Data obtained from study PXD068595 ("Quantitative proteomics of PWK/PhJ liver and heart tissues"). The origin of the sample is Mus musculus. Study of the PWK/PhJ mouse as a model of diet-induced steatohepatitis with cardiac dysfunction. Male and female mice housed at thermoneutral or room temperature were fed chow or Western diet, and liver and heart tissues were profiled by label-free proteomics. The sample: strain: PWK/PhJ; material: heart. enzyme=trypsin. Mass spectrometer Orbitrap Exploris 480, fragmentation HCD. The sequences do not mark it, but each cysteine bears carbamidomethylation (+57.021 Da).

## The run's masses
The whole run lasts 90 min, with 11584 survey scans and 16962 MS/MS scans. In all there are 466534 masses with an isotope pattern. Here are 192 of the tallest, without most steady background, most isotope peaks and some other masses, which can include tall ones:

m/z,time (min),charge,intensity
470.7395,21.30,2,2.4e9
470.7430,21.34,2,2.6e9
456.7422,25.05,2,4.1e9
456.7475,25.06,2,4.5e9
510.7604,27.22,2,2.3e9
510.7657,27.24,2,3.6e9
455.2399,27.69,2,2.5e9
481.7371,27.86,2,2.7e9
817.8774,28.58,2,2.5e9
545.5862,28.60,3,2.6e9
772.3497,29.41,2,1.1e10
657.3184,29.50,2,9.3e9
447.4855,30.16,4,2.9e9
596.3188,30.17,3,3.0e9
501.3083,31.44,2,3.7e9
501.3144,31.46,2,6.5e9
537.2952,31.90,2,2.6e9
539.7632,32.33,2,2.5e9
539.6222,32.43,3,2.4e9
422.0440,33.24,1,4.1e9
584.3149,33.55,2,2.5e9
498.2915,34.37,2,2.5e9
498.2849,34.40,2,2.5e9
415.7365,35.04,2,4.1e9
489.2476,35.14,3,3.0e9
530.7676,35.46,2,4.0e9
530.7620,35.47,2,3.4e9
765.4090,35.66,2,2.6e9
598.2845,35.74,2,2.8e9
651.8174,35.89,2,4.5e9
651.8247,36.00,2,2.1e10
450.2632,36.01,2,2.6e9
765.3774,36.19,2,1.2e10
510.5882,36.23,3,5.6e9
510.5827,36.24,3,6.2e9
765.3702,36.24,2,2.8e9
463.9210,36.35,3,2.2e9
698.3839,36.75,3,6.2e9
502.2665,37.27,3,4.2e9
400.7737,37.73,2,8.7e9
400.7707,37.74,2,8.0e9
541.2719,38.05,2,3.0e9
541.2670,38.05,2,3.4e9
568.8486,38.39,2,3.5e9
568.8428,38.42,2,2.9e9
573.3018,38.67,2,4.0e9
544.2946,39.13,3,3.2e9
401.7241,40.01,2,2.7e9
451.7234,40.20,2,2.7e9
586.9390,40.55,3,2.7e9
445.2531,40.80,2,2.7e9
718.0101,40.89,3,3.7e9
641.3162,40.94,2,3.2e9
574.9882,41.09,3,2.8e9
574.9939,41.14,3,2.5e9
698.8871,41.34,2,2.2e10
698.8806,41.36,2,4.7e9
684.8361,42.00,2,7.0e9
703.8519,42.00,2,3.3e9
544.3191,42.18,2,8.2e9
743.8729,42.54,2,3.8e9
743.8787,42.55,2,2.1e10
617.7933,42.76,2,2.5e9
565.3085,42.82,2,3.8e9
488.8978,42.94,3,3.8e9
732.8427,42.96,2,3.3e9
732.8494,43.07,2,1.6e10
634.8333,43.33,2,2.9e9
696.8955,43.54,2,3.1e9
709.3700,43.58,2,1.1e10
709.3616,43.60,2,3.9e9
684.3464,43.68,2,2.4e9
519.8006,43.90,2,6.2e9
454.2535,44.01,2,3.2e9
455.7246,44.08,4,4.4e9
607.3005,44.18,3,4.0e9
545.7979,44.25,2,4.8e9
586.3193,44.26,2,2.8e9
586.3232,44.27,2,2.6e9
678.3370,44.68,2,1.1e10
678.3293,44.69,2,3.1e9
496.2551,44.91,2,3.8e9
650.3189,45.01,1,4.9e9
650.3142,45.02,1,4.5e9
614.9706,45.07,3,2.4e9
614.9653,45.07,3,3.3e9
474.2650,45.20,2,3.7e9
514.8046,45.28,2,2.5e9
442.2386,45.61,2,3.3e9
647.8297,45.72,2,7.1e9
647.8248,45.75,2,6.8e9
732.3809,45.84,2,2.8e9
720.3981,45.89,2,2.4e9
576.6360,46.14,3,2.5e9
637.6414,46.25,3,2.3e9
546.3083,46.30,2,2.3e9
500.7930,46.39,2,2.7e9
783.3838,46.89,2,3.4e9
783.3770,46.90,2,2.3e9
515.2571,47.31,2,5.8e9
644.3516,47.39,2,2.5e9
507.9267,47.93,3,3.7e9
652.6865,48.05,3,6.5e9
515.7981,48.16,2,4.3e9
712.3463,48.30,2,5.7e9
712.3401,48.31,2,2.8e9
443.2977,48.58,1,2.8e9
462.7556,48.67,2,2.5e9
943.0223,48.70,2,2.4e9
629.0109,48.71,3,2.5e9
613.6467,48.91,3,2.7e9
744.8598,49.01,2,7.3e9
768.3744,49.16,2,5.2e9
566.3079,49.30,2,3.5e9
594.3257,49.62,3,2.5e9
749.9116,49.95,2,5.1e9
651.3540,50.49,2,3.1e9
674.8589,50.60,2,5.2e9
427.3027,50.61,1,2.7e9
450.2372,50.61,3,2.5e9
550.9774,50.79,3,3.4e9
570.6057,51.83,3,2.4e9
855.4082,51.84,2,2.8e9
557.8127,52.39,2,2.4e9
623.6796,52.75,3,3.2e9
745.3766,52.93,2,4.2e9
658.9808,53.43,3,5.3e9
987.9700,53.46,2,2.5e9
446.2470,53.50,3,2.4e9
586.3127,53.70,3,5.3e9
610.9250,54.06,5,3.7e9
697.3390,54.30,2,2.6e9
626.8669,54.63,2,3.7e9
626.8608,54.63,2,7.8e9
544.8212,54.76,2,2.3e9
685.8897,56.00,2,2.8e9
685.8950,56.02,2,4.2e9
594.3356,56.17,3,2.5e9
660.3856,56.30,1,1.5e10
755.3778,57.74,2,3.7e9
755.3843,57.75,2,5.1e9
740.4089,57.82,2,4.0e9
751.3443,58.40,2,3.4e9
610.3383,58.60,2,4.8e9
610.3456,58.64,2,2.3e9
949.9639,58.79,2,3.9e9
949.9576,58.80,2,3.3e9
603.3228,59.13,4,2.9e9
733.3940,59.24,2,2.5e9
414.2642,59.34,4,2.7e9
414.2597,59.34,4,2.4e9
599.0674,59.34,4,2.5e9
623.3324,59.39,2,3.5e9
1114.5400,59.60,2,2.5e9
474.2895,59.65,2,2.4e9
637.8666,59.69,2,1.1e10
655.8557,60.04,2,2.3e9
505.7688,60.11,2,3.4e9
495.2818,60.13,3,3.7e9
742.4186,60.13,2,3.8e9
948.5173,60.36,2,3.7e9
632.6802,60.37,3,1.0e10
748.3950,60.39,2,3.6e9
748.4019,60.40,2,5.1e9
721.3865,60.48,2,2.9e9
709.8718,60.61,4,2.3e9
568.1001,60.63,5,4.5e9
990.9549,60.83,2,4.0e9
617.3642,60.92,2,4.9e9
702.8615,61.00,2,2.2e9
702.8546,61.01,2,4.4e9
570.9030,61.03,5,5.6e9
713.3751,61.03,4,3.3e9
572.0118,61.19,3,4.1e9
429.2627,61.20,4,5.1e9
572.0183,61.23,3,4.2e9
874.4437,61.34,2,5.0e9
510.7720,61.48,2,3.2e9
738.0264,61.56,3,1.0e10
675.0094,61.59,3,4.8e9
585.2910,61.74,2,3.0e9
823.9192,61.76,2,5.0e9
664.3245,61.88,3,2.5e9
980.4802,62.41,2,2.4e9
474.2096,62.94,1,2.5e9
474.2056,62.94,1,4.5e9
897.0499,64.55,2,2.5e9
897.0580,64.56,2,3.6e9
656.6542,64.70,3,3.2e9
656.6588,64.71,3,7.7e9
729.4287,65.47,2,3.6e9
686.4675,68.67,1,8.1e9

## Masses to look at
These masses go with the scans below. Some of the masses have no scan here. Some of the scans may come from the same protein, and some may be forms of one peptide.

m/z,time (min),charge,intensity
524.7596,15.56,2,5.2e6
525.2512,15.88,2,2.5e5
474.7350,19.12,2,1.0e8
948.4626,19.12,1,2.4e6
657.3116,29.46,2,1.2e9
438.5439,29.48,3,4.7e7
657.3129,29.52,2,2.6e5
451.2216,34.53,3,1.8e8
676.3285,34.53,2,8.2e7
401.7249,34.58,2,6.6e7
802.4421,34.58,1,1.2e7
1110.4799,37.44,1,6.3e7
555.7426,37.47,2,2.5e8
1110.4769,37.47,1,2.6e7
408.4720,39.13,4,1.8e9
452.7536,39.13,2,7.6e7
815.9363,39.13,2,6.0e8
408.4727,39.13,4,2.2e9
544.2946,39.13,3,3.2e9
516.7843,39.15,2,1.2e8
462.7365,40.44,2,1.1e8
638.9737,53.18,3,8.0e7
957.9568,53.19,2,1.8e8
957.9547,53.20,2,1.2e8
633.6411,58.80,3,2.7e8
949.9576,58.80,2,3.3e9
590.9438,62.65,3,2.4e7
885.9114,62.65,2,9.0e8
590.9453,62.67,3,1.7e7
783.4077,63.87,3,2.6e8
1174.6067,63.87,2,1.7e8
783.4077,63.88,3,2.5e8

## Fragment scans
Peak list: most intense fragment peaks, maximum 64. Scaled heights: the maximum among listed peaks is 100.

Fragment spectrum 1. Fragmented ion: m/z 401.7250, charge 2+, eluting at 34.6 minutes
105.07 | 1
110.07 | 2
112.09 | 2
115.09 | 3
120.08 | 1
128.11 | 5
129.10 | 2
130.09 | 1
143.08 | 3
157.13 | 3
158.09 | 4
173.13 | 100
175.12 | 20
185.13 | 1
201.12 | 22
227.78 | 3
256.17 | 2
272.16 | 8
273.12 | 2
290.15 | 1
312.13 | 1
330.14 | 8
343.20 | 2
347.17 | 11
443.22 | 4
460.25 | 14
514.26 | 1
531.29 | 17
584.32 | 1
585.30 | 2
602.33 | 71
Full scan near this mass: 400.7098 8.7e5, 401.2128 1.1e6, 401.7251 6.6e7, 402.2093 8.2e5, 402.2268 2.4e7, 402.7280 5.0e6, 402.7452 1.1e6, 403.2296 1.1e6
Explained peaks:
m/z 175.12: y1
m/z 290.15: y2
m/z 347.17: y3
m/z 460.25: y4
m/z 531.29: y5
m/z 602.33: y6
m/z 201.12: b2
m/z 272.16: b3
m/z 343.20: b4
m/z 158.09: y1-NH3
m/z 273.12: y2-NH3
m/z 330.14: y3-NH3
m/z 443.22: y4-NH3
m/z 514.26: y5-NH3
m/z 584.32: y6-H2O
m/z 585.30: y6-NH3
m/z 173.13: a2
m/z 115.09: int. AA-CO
m/z 143.08: int. AA
m/z 157.13: int. IA-CO
m/z 185.13: int. IA
m/z 256.17: int. IAA
m/z 112.09: imm R-NH3
Top hit: SIAAIGDR, probability 0.99
Source protein: Myosin-6 (Myh6, Q02566)

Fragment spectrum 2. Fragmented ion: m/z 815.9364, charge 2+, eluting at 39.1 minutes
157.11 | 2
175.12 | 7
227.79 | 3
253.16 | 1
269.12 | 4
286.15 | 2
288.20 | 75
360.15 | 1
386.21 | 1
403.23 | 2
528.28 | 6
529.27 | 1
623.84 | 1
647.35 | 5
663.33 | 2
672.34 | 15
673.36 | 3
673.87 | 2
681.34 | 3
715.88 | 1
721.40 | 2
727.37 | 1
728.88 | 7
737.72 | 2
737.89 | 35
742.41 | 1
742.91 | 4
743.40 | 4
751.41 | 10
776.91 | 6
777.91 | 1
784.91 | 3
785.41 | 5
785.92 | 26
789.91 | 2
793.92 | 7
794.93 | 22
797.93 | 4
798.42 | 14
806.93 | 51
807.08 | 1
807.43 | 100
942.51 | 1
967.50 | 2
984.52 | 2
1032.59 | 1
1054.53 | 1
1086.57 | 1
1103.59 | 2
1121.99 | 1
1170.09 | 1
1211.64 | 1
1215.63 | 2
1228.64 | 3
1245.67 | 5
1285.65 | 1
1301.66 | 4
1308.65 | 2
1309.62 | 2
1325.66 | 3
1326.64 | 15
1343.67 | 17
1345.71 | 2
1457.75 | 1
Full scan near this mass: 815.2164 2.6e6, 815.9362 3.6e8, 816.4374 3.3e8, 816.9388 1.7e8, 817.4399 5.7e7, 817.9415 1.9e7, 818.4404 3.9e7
Explained peaks:
m/z 175.12: y1
m/z 288.20: y2
m/z 403.23: y3
m/z 647.35: y5
m/z 1103.59: y9
m/z 1345.71: y11
m/z 673.36: y11++
m/z 751.41: y12++
m/z 286.15: b2
m/z 528.28: b4
m/z 727.37: b6
m/z 984.52: b8
m/z 1228.64: b10
m/z 1343.67: b11
m/z 672.34: b11++
m/z 728.88: b12++
m/z 157.11: y1-H2O
m/z 386.21: y3-NH3
m/z 1086.57: y9-NH3
m/z 1215.63: y10-NH3
m/z 742.41: y12-H2O++
m/z 742.91: y12-NH3++
m/z 269.12: b2-NH3
m/z 967.50: b8-NH3
m/z 1325.66: b11-H2O
m/z 1326.64: b11-NH3
m/z 663.33: b11-H2O++
m/z 806.93: precursor-H2O++
m/z 807.43: precursor-NH3++
m/z 360.15: int. PFD
Top hit: ERLEAQTRPFDIR, probability 0.99
Source protein: Myosin-6 (Myh6, Q02566)

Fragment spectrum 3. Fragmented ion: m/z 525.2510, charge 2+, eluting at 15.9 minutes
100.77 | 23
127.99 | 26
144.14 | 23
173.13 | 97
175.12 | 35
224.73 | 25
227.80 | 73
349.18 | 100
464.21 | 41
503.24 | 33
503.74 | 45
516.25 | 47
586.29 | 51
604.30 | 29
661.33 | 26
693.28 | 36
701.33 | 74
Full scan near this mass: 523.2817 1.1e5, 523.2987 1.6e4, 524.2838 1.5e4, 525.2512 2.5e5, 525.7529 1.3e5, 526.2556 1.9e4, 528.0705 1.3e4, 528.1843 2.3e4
Explained peaks:
m/z 175.12: y1
m/z 349.18: y3
m/z 464.21: y4
m/z 693.28: y6
m/z 586.29: b5
m/z 701.33: b6
m/z 173.13: a2
m/z 516.25: precursor-H2O++
Top hit: TVRNDN(+0.98)SSR, probability 0.95
Source protein: Myosin-6 (Myh6, Q02566) (or a close relative)

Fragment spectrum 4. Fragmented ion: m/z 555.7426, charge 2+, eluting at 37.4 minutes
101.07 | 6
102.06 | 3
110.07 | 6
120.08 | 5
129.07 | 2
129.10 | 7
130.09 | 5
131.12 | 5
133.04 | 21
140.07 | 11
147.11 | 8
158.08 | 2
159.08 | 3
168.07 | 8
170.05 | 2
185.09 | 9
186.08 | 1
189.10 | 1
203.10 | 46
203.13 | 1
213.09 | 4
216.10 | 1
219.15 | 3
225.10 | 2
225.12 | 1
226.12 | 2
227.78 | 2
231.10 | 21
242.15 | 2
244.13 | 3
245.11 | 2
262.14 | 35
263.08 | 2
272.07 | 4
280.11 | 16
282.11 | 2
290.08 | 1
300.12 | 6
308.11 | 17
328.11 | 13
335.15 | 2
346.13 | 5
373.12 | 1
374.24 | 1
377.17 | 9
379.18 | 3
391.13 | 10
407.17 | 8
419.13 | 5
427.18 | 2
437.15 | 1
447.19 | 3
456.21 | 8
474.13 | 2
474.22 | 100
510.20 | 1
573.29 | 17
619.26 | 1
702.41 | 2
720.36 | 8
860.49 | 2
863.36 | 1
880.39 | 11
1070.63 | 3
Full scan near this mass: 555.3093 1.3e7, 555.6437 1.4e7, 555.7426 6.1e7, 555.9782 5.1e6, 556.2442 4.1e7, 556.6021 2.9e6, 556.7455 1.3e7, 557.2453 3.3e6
Explained peaks:
m/z 147.11: y1
m/z 262.14: y2
m/z 377.17: y3
m/z 474.22: y4
m/z 573.29: y5
m/z 720.36: y6
m/z 880.39: y7
m/z 231.10: b2
m/z 391.13: b3
m/z 129.10: y1-H2O
m/z 130.09: y1-NH3
m/z 244.13: y2-H2O
m/z 245.11: y2-NH3
m/z 456.21: y4-H2O
m/z 863.36: y7-NH3
m/z 213.09: b2-H2O
m/z 373.12: b3-H2O
m/z 619.26: b5-H2O
m/z 203.10: a2
m/z 272.07: int. EC-H2O
m/z 280.11: int. CF-CO
m/z 290.08: int. EC
m/z 308.11: int. CF
m/z 328.11: int. PDD
m/z 407.17: int. CFV
m/z 427.18: int. VPDD
m/z 437.15: int. ECF
m/z 102.06: imm E
m/z 120.08: imm F
m/z 133.04: imm C(cam)
Top hit: TECFVPDDK, probability 0.99
Source protein: Myosin-6 (Myh6, Q02566)

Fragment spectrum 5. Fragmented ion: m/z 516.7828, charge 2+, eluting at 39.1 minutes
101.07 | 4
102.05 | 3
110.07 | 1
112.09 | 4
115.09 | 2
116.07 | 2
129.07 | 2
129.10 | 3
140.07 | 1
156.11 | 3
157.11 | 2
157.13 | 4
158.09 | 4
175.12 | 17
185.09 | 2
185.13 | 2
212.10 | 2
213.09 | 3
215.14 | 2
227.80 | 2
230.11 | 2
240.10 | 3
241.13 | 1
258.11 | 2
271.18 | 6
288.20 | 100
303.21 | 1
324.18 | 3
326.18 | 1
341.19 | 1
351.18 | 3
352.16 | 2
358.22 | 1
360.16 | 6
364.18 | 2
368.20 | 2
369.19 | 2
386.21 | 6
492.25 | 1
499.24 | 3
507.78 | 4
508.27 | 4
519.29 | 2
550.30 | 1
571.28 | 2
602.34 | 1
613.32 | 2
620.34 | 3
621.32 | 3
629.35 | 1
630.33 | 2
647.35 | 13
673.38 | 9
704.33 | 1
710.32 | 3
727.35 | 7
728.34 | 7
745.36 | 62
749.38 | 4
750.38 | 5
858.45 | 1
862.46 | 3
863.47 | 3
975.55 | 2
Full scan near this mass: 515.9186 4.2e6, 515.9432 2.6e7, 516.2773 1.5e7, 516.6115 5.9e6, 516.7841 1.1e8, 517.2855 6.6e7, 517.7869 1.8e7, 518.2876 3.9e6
Relative to scan 2, the neutral mass is about 598.31 Da lighter. The two peak together, so the shorter may have broken off the longer in the ion source. The peaks in common include that scan's y1, y2 and y5. Moved by the same mass: scan 2's b8 to 386.21 (b3 here), b10 to 630.33 (b5 here), b11 to 745.36 (b6 here).
Explained peaks:
m/z 175.12: y1
m/z 288.20: y2
m/z 550.30: y4
m/z 647.35: y5
m/z 324.18: y5++
m/z 230.11: b2
m/z 386.21: b3
m/z 630.33: b5
m/z 745.36: b6
m/z 858.45: b7
m/z 157.11: y1-H2O
m/z 158.09: y1-NH3
m/z 271.18: y2-NH3
m/z 212.10: b2-H2O
m/z 213.09: b2-NH3
m/z 368.20: b3-H2O
m/z 369.19: b3-NH3
m/z 613.32: b5-NH3
m/z 727.35: b6-H2O
m/z 728.34: b6-NH3
m/z 364.18: b6-H2O++
m/z 101.07: a1
m/z 358.22: a3
m/z 602.34: a5
m/z 507.78: precursor-H2O++
m/z 508.27: precursor-NH3++
m/z 360.16: int. PFD
m/z 112.09: imm R-NH3
Top hit: QTRPFDIR, probability 0.99
Source protein: Myosin-6 (Myh6, Q02566)

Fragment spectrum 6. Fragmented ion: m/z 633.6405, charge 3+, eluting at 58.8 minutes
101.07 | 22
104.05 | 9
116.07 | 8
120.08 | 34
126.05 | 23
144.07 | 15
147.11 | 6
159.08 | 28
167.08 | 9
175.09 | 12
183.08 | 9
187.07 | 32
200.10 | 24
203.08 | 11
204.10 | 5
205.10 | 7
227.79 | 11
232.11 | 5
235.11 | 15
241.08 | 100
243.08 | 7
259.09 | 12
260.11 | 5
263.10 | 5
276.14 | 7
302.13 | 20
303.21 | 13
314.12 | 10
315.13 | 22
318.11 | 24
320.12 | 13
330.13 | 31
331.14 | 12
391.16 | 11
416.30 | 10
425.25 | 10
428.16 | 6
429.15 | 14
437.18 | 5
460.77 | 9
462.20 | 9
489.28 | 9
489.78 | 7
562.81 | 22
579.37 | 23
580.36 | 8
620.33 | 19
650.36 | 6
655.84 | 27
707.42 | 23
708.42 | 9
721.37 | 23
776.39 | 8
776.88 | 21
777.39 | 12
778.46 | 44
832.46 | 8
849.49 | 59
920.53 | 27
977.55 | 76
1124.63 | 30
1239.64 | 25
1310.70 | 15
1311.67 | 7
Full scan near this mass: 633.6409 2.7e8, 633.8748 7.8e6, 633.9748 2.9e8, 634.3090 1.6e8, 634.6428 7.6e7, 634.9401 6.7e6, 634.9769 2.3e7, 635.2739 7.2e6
Explained peaks:
m/z 147.11: y1
m/z 303.21: y2
m/z 416.30: y3
m/z 579.37: y4
m/z 707.42: y5
m/z 778.46: y6
m/z 849.49: y7
m/z 425.25: y7++
m/z 920.53: y8
m/z 460.77: y8++
m/z 977.55: y9
m/z 489.28: y9++
m/z 1124.63: y10
m/z 562.81: y10++
m/z 1239.64: y11
m/z 620.33: y11++
m/z 1310.70: y12
m/z 655.84: y12++
m/z 721.37: y13++
m/z 144.07: b1
m/z 259.09: b2
m/z 330.13: b3
m/z 832.46: y7-NH3
m/z 776.39: y14-H2O++
m/z 776.88: y14-NH3++
m/z 241.08: b2-H2O
m/z 116.07: a1
m/z 302.13: a3
m/z 159.08: int. DA-CO
m/z 175.09: int. MA-CO
m/z 187.07: int. DA
m/z 200.10: int. AQ
m/z 203.08: int. MA
m/z 205.10: int. FG
m/z 232.11: int. QM-CO
m/z 235.11: int. DF-CO
m/z 260.11: int. QM
m/z 263.10: int. DF
m/z 276.14: int. FGA
m/z 315.13: int. DAQ
m/z 318.11: int. MAD
m/z 320.12: int. DFG
m/z 331.14: int. AQM
m/z 391.16: int. ADFG
m/z 101.07: imm Q
m/z 104.05: imm M
m/z 120.08: imm F
Top hit: (+42.01)-TDAQMADFGAAAQYLRK, probability 0.99
Source protein: Myosin-6 (Myh6, Q02566)

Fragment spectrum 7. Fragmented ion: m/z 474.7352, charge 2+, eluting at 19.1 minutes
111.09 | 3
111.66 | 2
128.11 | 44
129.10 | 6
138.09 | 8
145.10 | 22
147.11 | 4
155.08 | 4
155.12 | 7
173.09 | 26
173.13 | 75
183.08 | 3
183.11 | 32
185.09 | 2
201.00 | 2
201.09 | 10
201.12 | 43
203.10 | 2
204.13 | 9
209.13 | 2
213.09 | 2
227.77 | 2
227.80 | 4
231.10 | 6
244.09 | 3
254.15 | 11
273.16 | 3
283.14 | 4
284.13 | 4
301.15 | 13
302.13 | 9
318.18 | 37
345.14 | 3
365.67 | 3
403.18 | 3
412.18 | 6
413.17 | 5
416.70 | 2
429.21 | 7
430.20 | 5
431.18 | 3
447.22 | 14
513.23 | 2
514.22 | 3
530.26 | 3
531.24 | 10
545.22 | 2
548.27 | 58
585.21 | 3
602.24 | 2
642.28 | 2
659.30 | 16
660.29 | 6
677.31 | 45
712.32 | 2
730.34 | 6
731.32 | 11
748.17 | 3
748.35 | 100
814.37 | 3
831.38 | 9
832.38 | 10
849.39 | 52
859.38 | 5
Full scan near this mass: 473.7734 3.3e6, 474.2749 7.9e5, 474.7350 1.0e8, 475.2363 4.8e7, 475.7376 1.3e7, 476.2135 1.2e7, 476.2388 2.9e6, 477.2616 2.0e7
Explained peaks:
m/z 147.11: y1
m/z 204.13: y2
m/z 318.18: y3
m/z 447.22: y4
m/z 548.27: y5
m/z 677.31: y6
m/z 748.35: y7
m/z 849.39: y8
m/z 201.12: b2
m/z 129.10: y1-H2O
m/z 301.15: y3-NH3
m/z 429.21: y4-H2O
m/z 430.20: y4-NH3
m/z 530.26: y5-H2O
m/z 531.24: y5-NH3
m/z 659.30: y6-H2O
m/z 730.34: y7-H2O
m/z 731.32: y7-NH3
m/z 365.67: y7-H2O++
m/z 831.38: y8-H2O
m/z 832.38: y8-NH3
m/z 183.11: b2-H2O
m/z 254.15: b3-H2O
m/z 173.13: a2
m/z 145.10: int. TA-CO
m/z 155.08: int. TA-H2O
m/z 173.09: int. TA
m/z 183.08: int. AE-H2O
m/z 201.09: int. AE
m/z 203.10: int. ET-CO
m/z 213.09: int. ET-H2O
m/z 231.10: int. ET
m/z 244.09: int. EN
m/z 284.13: int. TAE-H2O
m/z 302.13: int. TAE
m/z 345.14: int. TEN
m/z 403.18: int. TAET
Top hit: VTAETENGK, probability 0.99
Source protein: Myosin-6 (Myh6, Q02566) (or a close relative)

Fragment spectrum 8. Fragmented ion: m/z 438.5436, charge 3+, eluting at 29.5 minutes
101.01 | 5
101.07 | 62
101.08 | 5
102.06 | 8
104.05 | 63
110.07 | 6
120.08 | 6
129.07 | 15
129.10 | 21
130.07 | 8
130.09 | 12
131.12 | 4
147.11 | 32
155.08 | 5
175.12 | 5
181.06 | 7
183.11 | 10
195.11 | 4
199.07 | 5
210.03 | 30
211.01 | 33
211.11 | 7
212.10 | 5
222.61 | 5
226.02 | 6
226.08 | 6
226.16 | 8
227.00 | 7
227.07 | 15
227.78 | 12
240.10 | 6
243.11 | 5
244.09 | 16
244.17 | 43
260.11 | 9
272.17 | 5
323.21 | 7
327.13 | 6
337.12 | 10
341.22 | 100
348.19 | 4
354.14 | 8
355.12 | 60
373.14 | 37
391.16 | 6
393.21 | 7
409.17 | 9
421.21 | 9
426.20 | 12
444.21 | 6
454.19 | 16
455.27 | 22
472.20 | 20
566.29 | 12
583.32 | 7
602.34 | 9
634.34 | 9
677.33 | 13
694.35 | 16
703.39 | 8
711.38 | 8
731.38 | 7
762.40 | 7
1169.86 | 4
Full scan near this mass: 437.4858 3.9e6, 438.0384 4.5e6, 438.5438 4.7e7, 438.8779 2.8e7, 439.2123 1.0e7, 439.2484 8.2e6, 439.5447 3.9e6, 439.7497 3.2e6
Explained peaks:
m/z 147.11: y1
m/z 244.17: y2
m/z 341.22: y3
m/z 455.27: y4
m/z 583.32: y5
m/z 711.38: y6
m/z 373.14: b3
m/z 472.20: b4
m/z 129.10: y1-H2O
m/z 130.09: y1-NH3
m/z 226.16: y2-H2O
m/z 323.21: y3-H2O
m/z 566.29: y5-NH3
m/z 694.35: y6-NH3
m/z 227.07: b2-H2O
m/z 355.12: b3-H2O
m/z 454.19: b4-H2O
m/z 102.06: a1
m/z 444.21: a4
m/z 195.11: int. PP
m/z 212.10: int. NP
m/z 243.11: int. QN
m/z 244.09: int. DQ
m/z 260.11: int. MQ
m/z 101.07: imm Q
m/z 104.05: imm M
Top hit: EDQVMQQNPPK, probability 0.99
Source protein: Myosin-6 (Myh6, Q02566) (or a close relative)

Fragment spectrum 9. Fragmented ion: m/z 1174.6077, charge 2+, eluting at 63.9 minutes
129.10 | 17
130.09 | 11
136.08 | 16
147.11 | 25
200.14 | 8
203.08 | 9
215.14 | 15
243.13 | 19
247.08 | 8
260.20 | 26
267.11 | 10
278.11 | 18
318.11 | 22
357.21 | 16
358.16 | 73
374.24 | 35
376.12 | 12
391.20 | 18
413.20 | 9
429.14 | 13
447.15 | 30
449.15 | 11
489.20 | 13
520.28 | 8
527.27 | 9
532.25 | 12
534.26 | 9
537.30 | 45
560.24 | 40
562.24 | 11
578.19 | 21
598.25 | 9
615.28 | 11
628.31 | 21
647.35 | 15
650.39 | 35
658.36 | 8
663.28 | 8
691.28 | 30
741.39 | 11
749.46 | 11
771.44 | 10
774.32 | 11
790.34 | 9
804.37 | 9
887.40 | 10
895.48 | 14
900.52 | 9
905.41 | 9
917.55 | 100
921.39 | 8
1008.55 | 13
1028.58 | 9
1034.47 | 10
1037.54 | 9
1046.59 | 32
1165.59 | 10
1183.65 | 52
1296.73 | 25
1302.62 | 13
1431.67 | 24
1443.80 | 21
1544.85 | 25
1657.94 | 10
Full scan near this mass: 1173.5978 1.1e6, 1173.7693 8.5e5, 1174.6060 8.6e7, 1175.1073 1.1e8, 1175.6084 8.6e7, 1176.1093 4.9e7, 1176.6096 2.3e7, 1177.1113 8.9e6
Explained peaks:
m/z 147.11: y1
m/z 260.20: y2
m/z 374.24: y3
m/z 537.30: y4
m/z 650.39: y5
m/z 749.46: y6
m/z 917.55: y8
m/z 1046.59: y9
m/z 1183.65: y10
m/z 1296.73: y11
m/z 1443.80: y12
m/z 1544.85: y13
m/z 1657.94: y14
m/z 243.13: b2
m/z 358.16: b3
m/z 489.20: b4
m/z 560.24: b5
m/z 691.28: b6
m/z 804.37: b7
m/z 905.41: b8
m/z 1302.62: b11
m/z 1431.67: b12
m/z 129.10: y1-H2O
m/z 130.09: y1-NH3
m/z 357.21: y3-NH3
m/z 520.28: y4-NH3
m/z 900.52: y8-NH3
m/z 1028.58: y9-H2O
m/z 887.40: b8-H2O
m/z 1034.47: b9-H2O
m/z 215.14: a2
m/z 532.25: a5
m/z 663.28: a6
m/z 1165.59: precursor-H2O++
m/z 203.08: int. MA
m/z 247.08: int. DM
m/z 267.11: int. HE
m/z 278.11: int. YN
m/z 318.11: int. DMA
m/z 376.12: int. EDM
m/z 391.20: int. LYN
m/z 447.15: int. EDMA
m/z 449.15: int. DMAM
m/z 658.36: int. PAVLYN
m/z 136.08: imm Y
Top hit: IEDMAMLTFLHEPAVLYNLK, probability 0.99
Source protein: Myosin-6 (Myh6, Q02566) (or a close relative)

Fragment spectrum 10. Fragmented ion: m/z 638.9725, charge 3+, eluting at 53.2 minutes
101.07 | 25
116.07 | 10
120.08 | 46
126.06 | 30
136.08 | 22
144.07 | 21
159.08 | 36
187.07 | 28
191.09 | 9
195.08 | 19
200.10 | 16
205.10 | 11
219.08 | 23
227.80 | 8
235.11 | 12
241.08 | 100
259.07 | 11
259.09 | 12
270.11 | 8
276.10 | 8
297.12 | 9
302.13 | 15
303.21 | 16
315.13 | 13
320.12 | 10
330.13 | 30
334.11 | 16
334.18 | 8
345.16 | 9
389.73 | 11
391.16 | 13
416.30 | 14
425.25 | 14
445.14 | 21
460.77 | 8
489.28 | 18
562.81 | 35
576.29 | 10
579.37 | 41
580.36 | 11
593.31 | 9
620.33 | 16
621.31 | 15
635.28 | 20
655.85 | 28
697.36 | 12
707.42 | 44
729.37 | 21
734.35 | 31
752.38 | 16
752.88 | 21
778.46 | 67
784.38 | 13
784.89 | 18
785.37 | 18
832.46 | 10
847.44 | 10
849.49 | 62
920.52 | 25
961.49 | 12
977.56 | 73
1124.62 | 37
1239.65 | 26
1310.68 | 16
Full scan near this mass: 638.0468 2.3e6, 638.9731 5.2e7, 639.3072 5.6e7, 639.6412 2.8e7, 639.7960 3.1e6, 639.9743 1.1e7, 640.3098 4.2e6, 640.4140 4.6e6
Compared with scan 6, the neutral mass is about 16.00 Da heavier. Recurring here: that scan's y9, y9++, y10, y10++, y11, y11++, y12 and y12++. Shifted by that mass, divided by the ion's charge: scan 6's y13++ to 729.37.
Explained peaks:
m/z 303.21: y2
m/z 416.30: y3
m/z 579.37: y4
m/z 707.42: y5
m/z 778.46: y6
m/z 389.73: y6++
m/z 849.49: y7
m/z 425.25: y7++
m/z 920.52: y8
m/z 460.77: y8++
m/z 977.56: y9
m/z 489.28: y9++
m/z 1124.62: y10
m/z 562.81: y10++
m/z 1239.65: y11
m/z 620.33: y11++
m/z 1310.68: y12
m/z 655.85: y12++
m/z 729.37: y13++
m/z 144.07: b1
m/z 259.09: b2
m/z 330.13: b3
m/z 832.46: y7-NH3
m/z 697.36: y13-CH4SO++
m/z 784.38: y14-H2O++
m/z 784.89: y14-NH3++
m/z 241.08: b2-H2O
m/z 116.07: a1
m/z 302.13: a3
m/z 159.08: int. DA-CO
m/z 187.07: int. DA
m/z 191.09: int. M(+15.99)A-CO
m/z 200.10: int. AQ
m/z 205.10: int. FG
m/z 219.08: int. M(+15.99)A
m/z 276.10: int. QM(+15.99)
m/z 315.13: int. DAQ
m/z 320.12: int. DFG
m/z 334.11: int. M(+15.99)AD
m/z 391.16: int. ADFG
m/z 101.07: imm Q
m/z 120.08: imm F
m/z 136.08: imm Y
Top hit: (+42.01)-TDAQM(+15.99)ADFGAAAQYLRK, probability 0.99
Source protein: Myosin-6 (Myh6, Q02566)

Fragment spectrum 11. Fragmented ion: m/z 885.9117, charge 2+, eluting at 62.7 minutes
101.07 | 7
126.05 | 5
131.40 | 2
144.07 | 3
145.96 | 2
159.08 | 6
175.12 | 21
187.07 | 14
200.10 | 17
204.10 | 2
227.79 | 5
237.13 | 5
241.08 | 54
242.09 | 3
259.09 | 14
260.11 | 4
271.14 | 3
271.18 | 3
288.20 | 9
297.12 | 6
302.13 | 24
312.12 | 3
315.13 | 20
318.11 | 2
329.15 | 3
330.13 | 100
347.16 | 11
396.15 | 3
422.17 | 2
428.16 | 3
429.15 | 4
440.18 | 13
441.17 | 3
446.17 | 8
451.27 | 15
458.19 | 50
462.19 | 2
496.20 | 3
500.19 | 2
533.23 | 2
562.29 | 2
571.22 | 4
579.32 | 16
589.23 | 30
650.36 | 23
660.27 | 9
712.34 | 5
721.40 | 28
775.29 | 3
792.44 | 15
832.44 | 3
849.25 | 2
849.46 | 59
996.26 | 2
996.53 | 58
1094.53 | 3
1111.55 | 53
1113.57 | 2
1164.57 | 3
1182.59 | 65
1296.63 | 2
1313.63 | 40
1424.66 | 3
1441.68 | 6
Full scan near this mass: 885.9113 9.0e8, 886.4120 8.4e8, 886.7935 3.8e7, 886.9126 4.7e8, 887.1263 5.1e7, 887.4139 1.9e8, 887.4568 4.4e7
Compared with scan 6, this peptide measures about 128.09 Da lighter. Recurring here: scan 6's b1, b2 and b3. Moved by the same mass: scan 6's y2 to 175.12 (y1 here), y3 to 288.20 (y2 here), y4 to 451.27 (y3 here), y5 to 579.32 (y4 here), y6 to 650.36 (y5 here).
Explained peaks:
m/z 175.12: y1
m/z 288.20: y2
m/z 451.27: y3
m/z 579.32: y4
m/z 650.36: y5
m/z 721.40: y6
m/z 792.44: y7
m/z 849.46: y8
m/z 996.53: y9
m/z 1111.55: y10
m/z 1182.59: y11
m/z 1313.63: y12
m/z 1441.68: y13
m/z 144.07: b1
m/z 259.09: b2
m/z 330.13: b3
m/z 458.19: b4
m/z 589.23: b5
m/z 660.27: b6
m/z 775.29: b7
m/z 271.18: y2-NH3
m/z 832.44: y8-NH3
m/z 1094.53: y10-NH3
m/z 1424.66: y13-NH3
m/z 712.34: y13-H2O++
m/z 241.08: b2-H2O
m/z 312.12: b3-H2O
m/z 440.18: b4-H2O
m/z 571.22: b5-H2O
m/z 302.13: a3
m/z 159.08: int. DA-CO
m/z 187.07: int. DA
m/z 200.10: int. AQ
m/z 260.11: int. QM
m/z 271.14: int. AAQ
m/z 315.13: int. DAQ
m/z 318.11: int. MAD
m/z 446.17: int. DAQM
m/z 101.07: imm Q
Top hit: (+42.01)-TDAQMADFGAAAQYLR, probability 0.99
Source protein: Myosin-6 (Myh6, Q02566)

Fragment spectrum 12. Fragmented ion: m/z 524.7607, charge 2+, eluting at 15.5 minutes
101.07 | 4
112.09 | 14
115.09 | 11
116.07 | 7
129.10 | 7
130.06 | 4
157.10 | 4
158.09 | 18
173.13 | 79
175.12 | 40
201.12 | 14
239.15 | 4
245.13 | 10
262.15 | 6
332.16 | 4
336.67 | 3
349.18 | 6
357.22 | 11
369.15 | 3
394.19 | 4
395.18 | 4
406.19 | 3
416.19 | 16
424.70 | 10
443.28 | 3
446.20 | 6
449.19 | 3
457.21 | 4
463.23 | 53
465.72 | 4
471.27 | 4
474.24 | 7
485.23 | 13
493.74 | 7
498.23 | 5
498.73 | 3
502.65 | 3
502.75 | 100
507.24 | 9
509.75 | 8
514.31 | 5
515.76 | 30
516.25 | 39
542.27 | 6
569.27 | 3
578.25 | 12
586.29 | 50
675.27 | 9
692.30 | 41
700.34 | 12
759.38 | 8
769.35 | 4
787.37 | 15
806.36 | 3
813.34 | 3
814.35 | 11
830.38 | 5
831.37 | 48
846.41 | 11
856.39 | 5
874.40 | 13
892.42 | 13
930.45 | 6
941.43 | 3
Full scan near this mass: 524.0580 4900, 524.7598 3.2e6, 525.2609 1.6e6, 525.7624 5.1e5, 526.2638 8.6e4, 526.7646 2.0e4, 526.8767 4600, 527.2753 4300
Compared with scan 3, this peptide measures about 0.98 Da lighter. The peaks in common include that scan's b5, y1 and y3. Shifted by that mass: that scan's b6 to 700.34, y4 to 463.23, y6 to 692.30.
Explained peaks:
m/z 175.12: y1
m/z 262.15: y2
m/z 349.18: y3
m/z 463.23: y4
m/z 578.25: y5
m/z 692.30: y6
m/z 424.70: y7++
m/z 474.24: y8++
m/z 201.12: b2
m/z 357.22: b3
m/z 471.27: b4
m/z 586.29: b5
m/z 700.34: b6
m/z 787.37: b7
m/z 394.19: b7++
m/z 874.40: b8
m/z 158.09: y1-NH3
m/z 245.13: y2-NH3
m/z 332.16: y3-NH3
m/z 446.20: y4-NH3
m/z 675.27: y6-NH3
m/z 830.38: y7-H2O
m/z 831.37: y7-NH3
m/z 416.19: y7-NH3++
m/z 930.45: y8-NH3
m/z 465.72: y8-NH3++
m/z 569.27: b5-NH3
m/z 856.39: b8-H2O
m/z 173.13: a2
m/z 443.28: a4
m/z 759.38: a7
m/z 846.41: a8
m/z 515.76: precursor-H2O++
m/z 516.25: precursor-NH3++
m/z 112.09: imm R-NH3
Top hit: TVRNDNSSR, probability 0.99
Source protein: Myosin-6 (Myh6, Q02566) (or a close relative)

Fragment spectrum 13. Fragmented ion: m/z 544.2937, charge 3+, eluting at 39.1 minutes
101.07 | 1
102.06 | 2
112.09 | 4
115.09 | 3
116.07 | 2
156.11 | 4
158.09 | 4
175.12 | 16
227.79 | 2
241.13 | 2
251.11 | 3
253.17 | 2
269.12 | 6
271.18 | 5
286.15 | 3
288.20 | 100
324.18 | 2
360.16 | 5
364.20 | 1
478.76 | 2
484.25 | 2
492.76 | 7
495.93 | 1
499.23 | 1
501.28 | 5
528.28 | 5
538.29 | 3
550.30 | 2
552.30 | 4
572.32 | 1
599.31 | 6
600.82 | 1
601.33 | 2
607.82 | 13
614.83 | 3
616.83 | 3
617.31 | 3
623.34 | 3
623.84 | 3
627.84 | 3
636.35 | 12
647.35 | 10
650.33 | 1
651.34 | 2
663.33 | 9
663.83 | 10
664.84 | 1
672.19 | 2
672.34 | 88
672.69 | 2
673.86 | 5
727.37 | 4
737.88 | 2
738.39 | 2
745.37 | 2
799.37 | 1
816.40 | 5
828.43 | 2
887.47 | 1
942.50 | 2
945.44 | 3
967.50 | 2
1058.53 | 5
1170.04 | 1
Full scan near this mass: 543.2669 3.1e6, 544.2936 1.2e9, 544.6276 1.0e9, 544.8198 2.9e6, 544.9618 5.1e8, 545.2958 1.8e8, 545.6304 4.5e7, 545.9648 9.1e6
The same neutral mass as scan 2, at another charge and at about the same time. Shared peaks include scan 2's b2, b4, b6, b11++, y1, y2 and y5.
Explained peaks:
m/z 175.12: y1
m/z 288.20: y2
m/z 550.30: y4
m/z 647.35: y5
m/z 324.18: y5++
m/z 552.30: y9++
m/z 616.83: y10++
m/z 501.28: y12+++
m/z 286.15: b2
m/z 528.28: b4
m/z 599.31: b5
m/z 727.37: b6
m/z 364.20: b6++
m/z 828.43: b7
m/z 492.76: b8++
m/z 614.83: b10++
m/z 672.34: b11++
m/z 158.09: y1-NH3
m/z 271.18: y2-NH3
m/z 887.47: y7-NH3
m/z 607.82: y10-H2O++
m/z 664.84: y11-NH3++
m/z 269.12: b2-NH3
m/z 967.50: b8-NH3
m/z 484.25: b8-NH3++
m/z 663.33: b11-H2O++
m/z 663.83: b11-NH3++
m/z 102.06: a1
m/z 538.29: precursor-H2O+++
m/z 360.16: int. PFD
m/z 101.07: imm Q
m/z 112.09: imm R-NH3
Top hit: ERLEAQTRPFDIR, probability 0.99
Source protein: Myosin-6 (Myh6, Q02566)

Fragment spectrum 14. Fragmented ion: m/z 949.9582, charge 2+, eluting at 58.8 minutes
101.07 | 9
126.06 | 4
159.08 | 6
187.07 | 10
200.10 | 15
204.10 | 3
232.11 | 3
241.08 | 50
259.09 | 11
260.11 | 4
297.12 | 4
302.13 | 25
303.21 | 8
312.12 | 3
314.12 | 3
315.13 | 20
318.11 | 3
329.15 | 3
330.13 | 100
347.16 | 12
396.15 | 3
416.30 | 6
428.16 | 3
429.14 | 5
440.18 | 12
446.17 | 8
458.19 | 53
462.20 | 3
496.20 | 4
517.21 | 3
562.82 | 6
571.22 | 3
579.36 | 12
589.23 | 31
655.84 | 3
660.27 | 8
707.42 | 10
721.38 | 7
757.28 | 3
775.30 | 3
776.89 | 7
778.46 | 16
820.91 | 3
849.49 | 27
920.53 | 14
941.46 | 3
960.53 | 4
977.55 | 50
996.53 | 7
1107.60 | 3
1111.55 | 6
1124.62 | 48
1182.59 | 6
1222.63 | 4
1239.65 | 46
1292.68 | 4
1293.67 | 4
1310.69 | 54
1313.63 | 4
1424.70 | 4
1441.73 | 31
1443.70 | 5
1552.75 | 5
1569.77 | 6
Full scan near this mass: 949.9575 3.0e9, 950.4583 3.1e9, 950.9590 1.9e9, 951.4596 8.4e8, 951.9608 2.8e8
Same neutral mass as scan 6, at another charge and at about the same time. Recurring here: scan 6's y7, y8, y9, y10, y10++, y11, y12 and y12++.
Explained peaks:
m/z 303.21: y2
m/z 416.30: y3
m/z 579.36: y4
m/z 707.42: y5
m/z 778.46: y6
m/z 849.49: y7
m/z 920.53: y8
m/z 977.55: y9
m/z 1124.62: y10
m/z 562.82: y10++
m/z 1239.65: y11
m/z 1310.69: y12
m/z 655.84: y12++
m/z 1441.73: y13
m/z 820.91: y15++
m/z 259.09: b2
m/z 330.13: b3
m/z 458.19: b4
m/z 589.23: b5
m/z 660.27: b6
m/z 775.30: b7
m/z 960.53: y9-NH3
m/z 1107.60: y10-NH3
m/z 1222.63: y11-NH3
m/z 1292.68: y12-H2O
m/z 1293.67: y12-NH3
m/z 1424.70: y13-NH3
m/z 1552.75: y14-NH3
m/z 776.89: y14-NH3++
m/z 241.08: b2-H2O
m/z 312.12: b3-H2O
m/z 440.18: b4-H2O
m/z 571.22: b5-H2O
m/z 757.28: b7-H2O
m/z 302.13: a3
m/z 159.08: int. DA-CO
m/z 187.07: int. DA
m/z 200.10: int. AQ
m/z 232.11: int. QM-CO
m/z 260.11: int. QM
m/z 315.13: int. DAQ
m/z 318.11: int. MAD
m/z 446.17: int. DAQM
m/z 101.07: imm Q
Top hit: (+42.01)-TDAQMADFGAAAQYLRK, probability 0.99
Source protein: Myosin-6 (Myh6, Q02566)

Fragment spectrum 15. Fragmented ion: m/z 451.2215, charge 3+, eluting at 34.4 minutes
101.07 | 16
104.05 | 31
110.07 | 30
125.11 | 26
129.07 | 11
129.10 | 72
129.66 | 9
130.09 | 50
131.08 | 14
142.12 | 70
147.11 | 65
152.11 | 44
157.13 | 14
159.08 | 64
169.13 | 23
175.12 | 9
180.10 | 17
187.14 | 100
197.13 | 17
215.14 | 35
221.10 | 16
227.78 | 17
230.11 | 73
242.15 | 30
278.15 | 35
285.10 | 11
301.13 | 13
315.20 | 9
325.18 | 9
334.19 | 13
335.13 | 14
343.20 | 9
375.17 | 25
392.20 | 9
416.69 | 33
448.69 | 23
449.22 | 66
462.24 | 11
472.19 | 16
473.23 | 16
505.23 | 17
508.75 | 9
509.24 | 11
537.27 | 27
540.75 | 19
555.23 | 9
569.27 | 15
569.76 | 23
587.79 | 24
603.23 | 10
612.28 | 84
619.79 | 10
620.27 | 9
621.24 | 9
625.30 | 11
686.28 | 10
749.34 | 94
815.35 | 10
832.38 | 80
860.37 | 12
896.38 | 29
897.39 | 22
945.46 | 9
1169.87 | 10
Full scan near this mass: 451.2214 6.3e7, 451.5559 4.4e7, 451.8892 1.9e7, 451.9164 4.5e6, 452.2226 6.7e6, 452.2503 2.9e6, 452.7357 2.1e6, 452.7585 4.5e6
Explained peaks:
m/z 147.11: y1
m/z 278.15: y2
m/z 392.20: y3
m/z 449.22: y4
m/z 612.28: y5
m/z 749.34: y6
m/z 375.17: y6++
m/z 896.38: y7
m/z 448.69: y7++
m/z 505.23: y8++
m/z 540.75: y9++
m/z 569.27: y10++
m/z 619.79: y11++
m/z 215.14: b2
m/z 343.20: b4
m/z 129.10: y1-H2O
m/z 130.09: y1-NH3
m/z 832.38: y7-CH4SO
m/z 416.69: y7-CH4SO++
m/z 945.46: y8-CH4SO
m/z 473.23: y8-CH4SO++
m/z 508.75: y9-CH4SO++
m/z 537.27: y10-CH4SO++
m/z 587.79: y11-CH4SO++
m/z 197.13: b2-H2O
m/z 325.18: b4-H2O
m/z 187.14: a2
m/z 315.20: a4
m/z 101.07: int. GA-CO
m/z 129.07: int. GA
m/z 131.08: int. TG-CO
m/z 159.08: int. TG
m/z 230.11: int. TGA
m/z 242.15: int. GAI
m/z 285.10: int. M(+15.99)H
m/z 301.13: int. HY
m/z 335.13: int. YGN
m/z 472.19: int. HYGN
m/z 104.05: imm M
m/z 110.07: imm H
Top hit: LTGAIM(+15.99)HYGNMK, probability 0.99
Source protein: Myosin-6 (Myh6, Q02566)

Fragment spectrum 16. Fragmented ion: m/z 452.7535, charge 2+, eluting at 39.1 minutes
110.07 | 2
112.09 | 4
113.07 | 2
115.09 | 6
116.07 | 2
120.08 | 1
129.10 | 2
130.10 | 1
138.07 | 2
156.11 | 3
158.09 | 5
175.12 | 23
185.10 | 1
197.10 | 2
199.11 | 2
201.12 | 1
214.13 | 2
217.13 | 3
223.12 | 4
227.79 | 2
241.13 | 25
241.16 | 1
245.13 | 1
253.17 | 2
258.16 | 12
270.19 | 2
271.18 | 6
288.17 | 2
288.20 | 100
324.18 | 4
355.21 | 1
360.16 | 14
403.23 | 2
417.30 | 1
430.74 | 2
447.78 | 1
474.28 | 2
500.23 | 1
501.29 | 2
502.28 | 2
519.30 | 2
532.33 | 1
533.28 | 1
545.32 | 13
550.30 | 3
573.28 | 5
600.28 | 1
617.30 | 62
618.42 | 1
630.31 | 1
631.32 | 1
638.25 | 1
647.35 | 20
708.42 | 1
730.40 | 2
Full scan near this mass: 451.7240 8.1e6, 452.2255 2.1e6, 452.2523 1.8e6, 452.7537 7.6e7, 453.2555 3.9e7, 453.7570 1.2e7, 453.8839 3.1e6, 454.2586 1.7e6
Relative to scan 5, this peptide measures about 128.06 Da lighter. The two peak together, so the shorter may have broken off the longer in the ion source. Recurring here: scan 5's y1, y2, y4, y5 and y5++. Shifted by that mass: scan 5's b3 to 258.16 (b2 here), b5 to 502.28 (b4 here), b6 to 617.30 (b5 here), b7 to 730.40 (b6 here).
Explained peaks:
m/z 175.12: y1
m/z 288.20: y2
m/z 403.23: y3
m/z 550.30: y4
m/z 647.35: y5
m/z 324.18: y5++
m/z 258.16: b2
m/z 355.21: b3
m/z 502.28: b4
m/z 617.30: b5
m/z 730.40: b6
m/z 158.09: y1-NH3
m/z 270.19: y2-H2O
m/z 271.18: y2-NH3
m/z 533.28: y4-NH3
m/z 241.13: b2-NH3
m/z 600.28: b5-NH3
m/z 474.28: a4
m/z 217.13: int. PF-CO
m/z 245.13: int. PF
m/z 360.16: int. PFD
m/z 112.09: imm R-NH3
m/z 120.08: imm F
Top hit: TRPFDIR, probability 0.98
Source protein: Myosin-6 (Myh6, Q02566)

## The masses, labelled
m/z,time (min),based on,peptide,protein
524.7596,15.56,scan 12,TVRNDNSSR,Myh6 (or a close relative)
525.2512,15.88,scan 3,TVRNDN(+0.98)SSR,Myh6 (or a close relative)
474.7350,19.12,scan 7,VTAETENGK,Myh6 (or a close relative)
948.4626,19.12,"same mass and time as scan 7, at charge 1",VTAETENGK,Myh6 (or a close relative)
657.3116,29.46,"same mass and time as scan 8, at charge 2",EDQVMQQNPPK,Myh6 (or a close relative)
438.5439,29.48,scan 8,EDQVMQQNPPK,Myh6 (or a close relative)
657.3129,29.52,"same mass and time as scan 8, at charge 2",EDQVMQQNPPK,Myh6 (or a close relative)
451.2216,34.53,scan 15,LTGAIM(+15.99)HYGNMK,Myh6
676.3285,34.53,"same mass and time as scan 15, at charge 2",LTGAIM(+15.99)HYGNMK,Myh6
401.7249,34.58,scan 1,SIAAIGDR,Myh6
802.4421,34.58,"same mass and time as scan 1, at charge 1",SIAAIGDR,Myh6
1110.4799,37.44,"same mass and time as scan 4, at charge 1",TECFVPDDK,Myh6
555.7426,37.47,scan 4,TECFVPDDK,Myh6
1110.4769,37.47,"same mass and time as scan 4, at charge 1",TECFVPDDK,Myh6
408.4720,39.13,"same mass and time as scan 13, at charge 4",ERLEAQTRPFDIR,Myh6
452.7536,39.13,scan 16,TRPFDIR,Myh6
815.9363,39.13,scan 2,ERLEAQTRPFDIR,Myh6
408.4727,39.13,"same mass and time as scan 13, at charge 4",ERLEAQTRPFDIR,Myh6
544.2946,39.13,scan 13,ERLEAQTRPFDIR,Myh6
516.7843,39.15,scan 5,QTRPFDIR,Myh6
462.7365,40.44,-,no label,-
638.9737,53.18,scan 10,(+42.01)-TDAQM(+15.99)ADFGAAAQYLRK,Myh6
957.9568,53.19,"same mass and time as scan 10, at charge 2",(+42.01)-TDAQM(+15.99)ADFGAAAQYLRK,Myh6
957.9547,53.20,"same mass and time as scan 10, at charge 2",(+42.01)-TDAQM(+15.99)ADFGAAAQYLRK,Myh6
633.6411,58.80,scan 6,(+42.01)-TDAQMADFGAAAQYLRK,Myh6
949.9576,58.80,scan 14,(+42.01)-TDAQMADFGAAAQYLRK,Myh6
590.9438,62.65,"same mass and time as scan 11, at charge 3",(+42.01)-TDAQMADFGAAAQYLR,Myh6
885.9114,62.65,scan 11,(+42.01)-TDAQMADFGAAAQYLR,Myh6
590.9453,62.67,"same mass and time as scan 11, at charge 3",(+42.01)-TDAQMADFGAAAQYLR,Myh6
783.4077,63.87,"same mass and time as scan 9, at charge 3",IEDMAMLTFLHEPAVLYNLK,Myh6 (or a close relative)
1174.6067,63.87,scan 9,IEDMAMLTFLHEPAVLYNLK,Myh6 (or a close relative)
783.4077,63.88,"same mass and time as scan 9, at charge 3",IEDMAMLTFLHEPAVLYNLK,Myh6 (or a close relative)

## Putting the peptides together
- Scans 1, 2, 3, 4, 5, 6, 7, 8, 9, 10, 11, 12, 13, 14, 15 and 16: 12 peptides of Myosin-6 (Myh6, Q02566). These scans cover residues 2-18, 22-43, 59-67, 73-83, 87-106, 197-204, 236-244 and 353-364 of its 1938 residues. 4 of the peptides could also come from a close relative.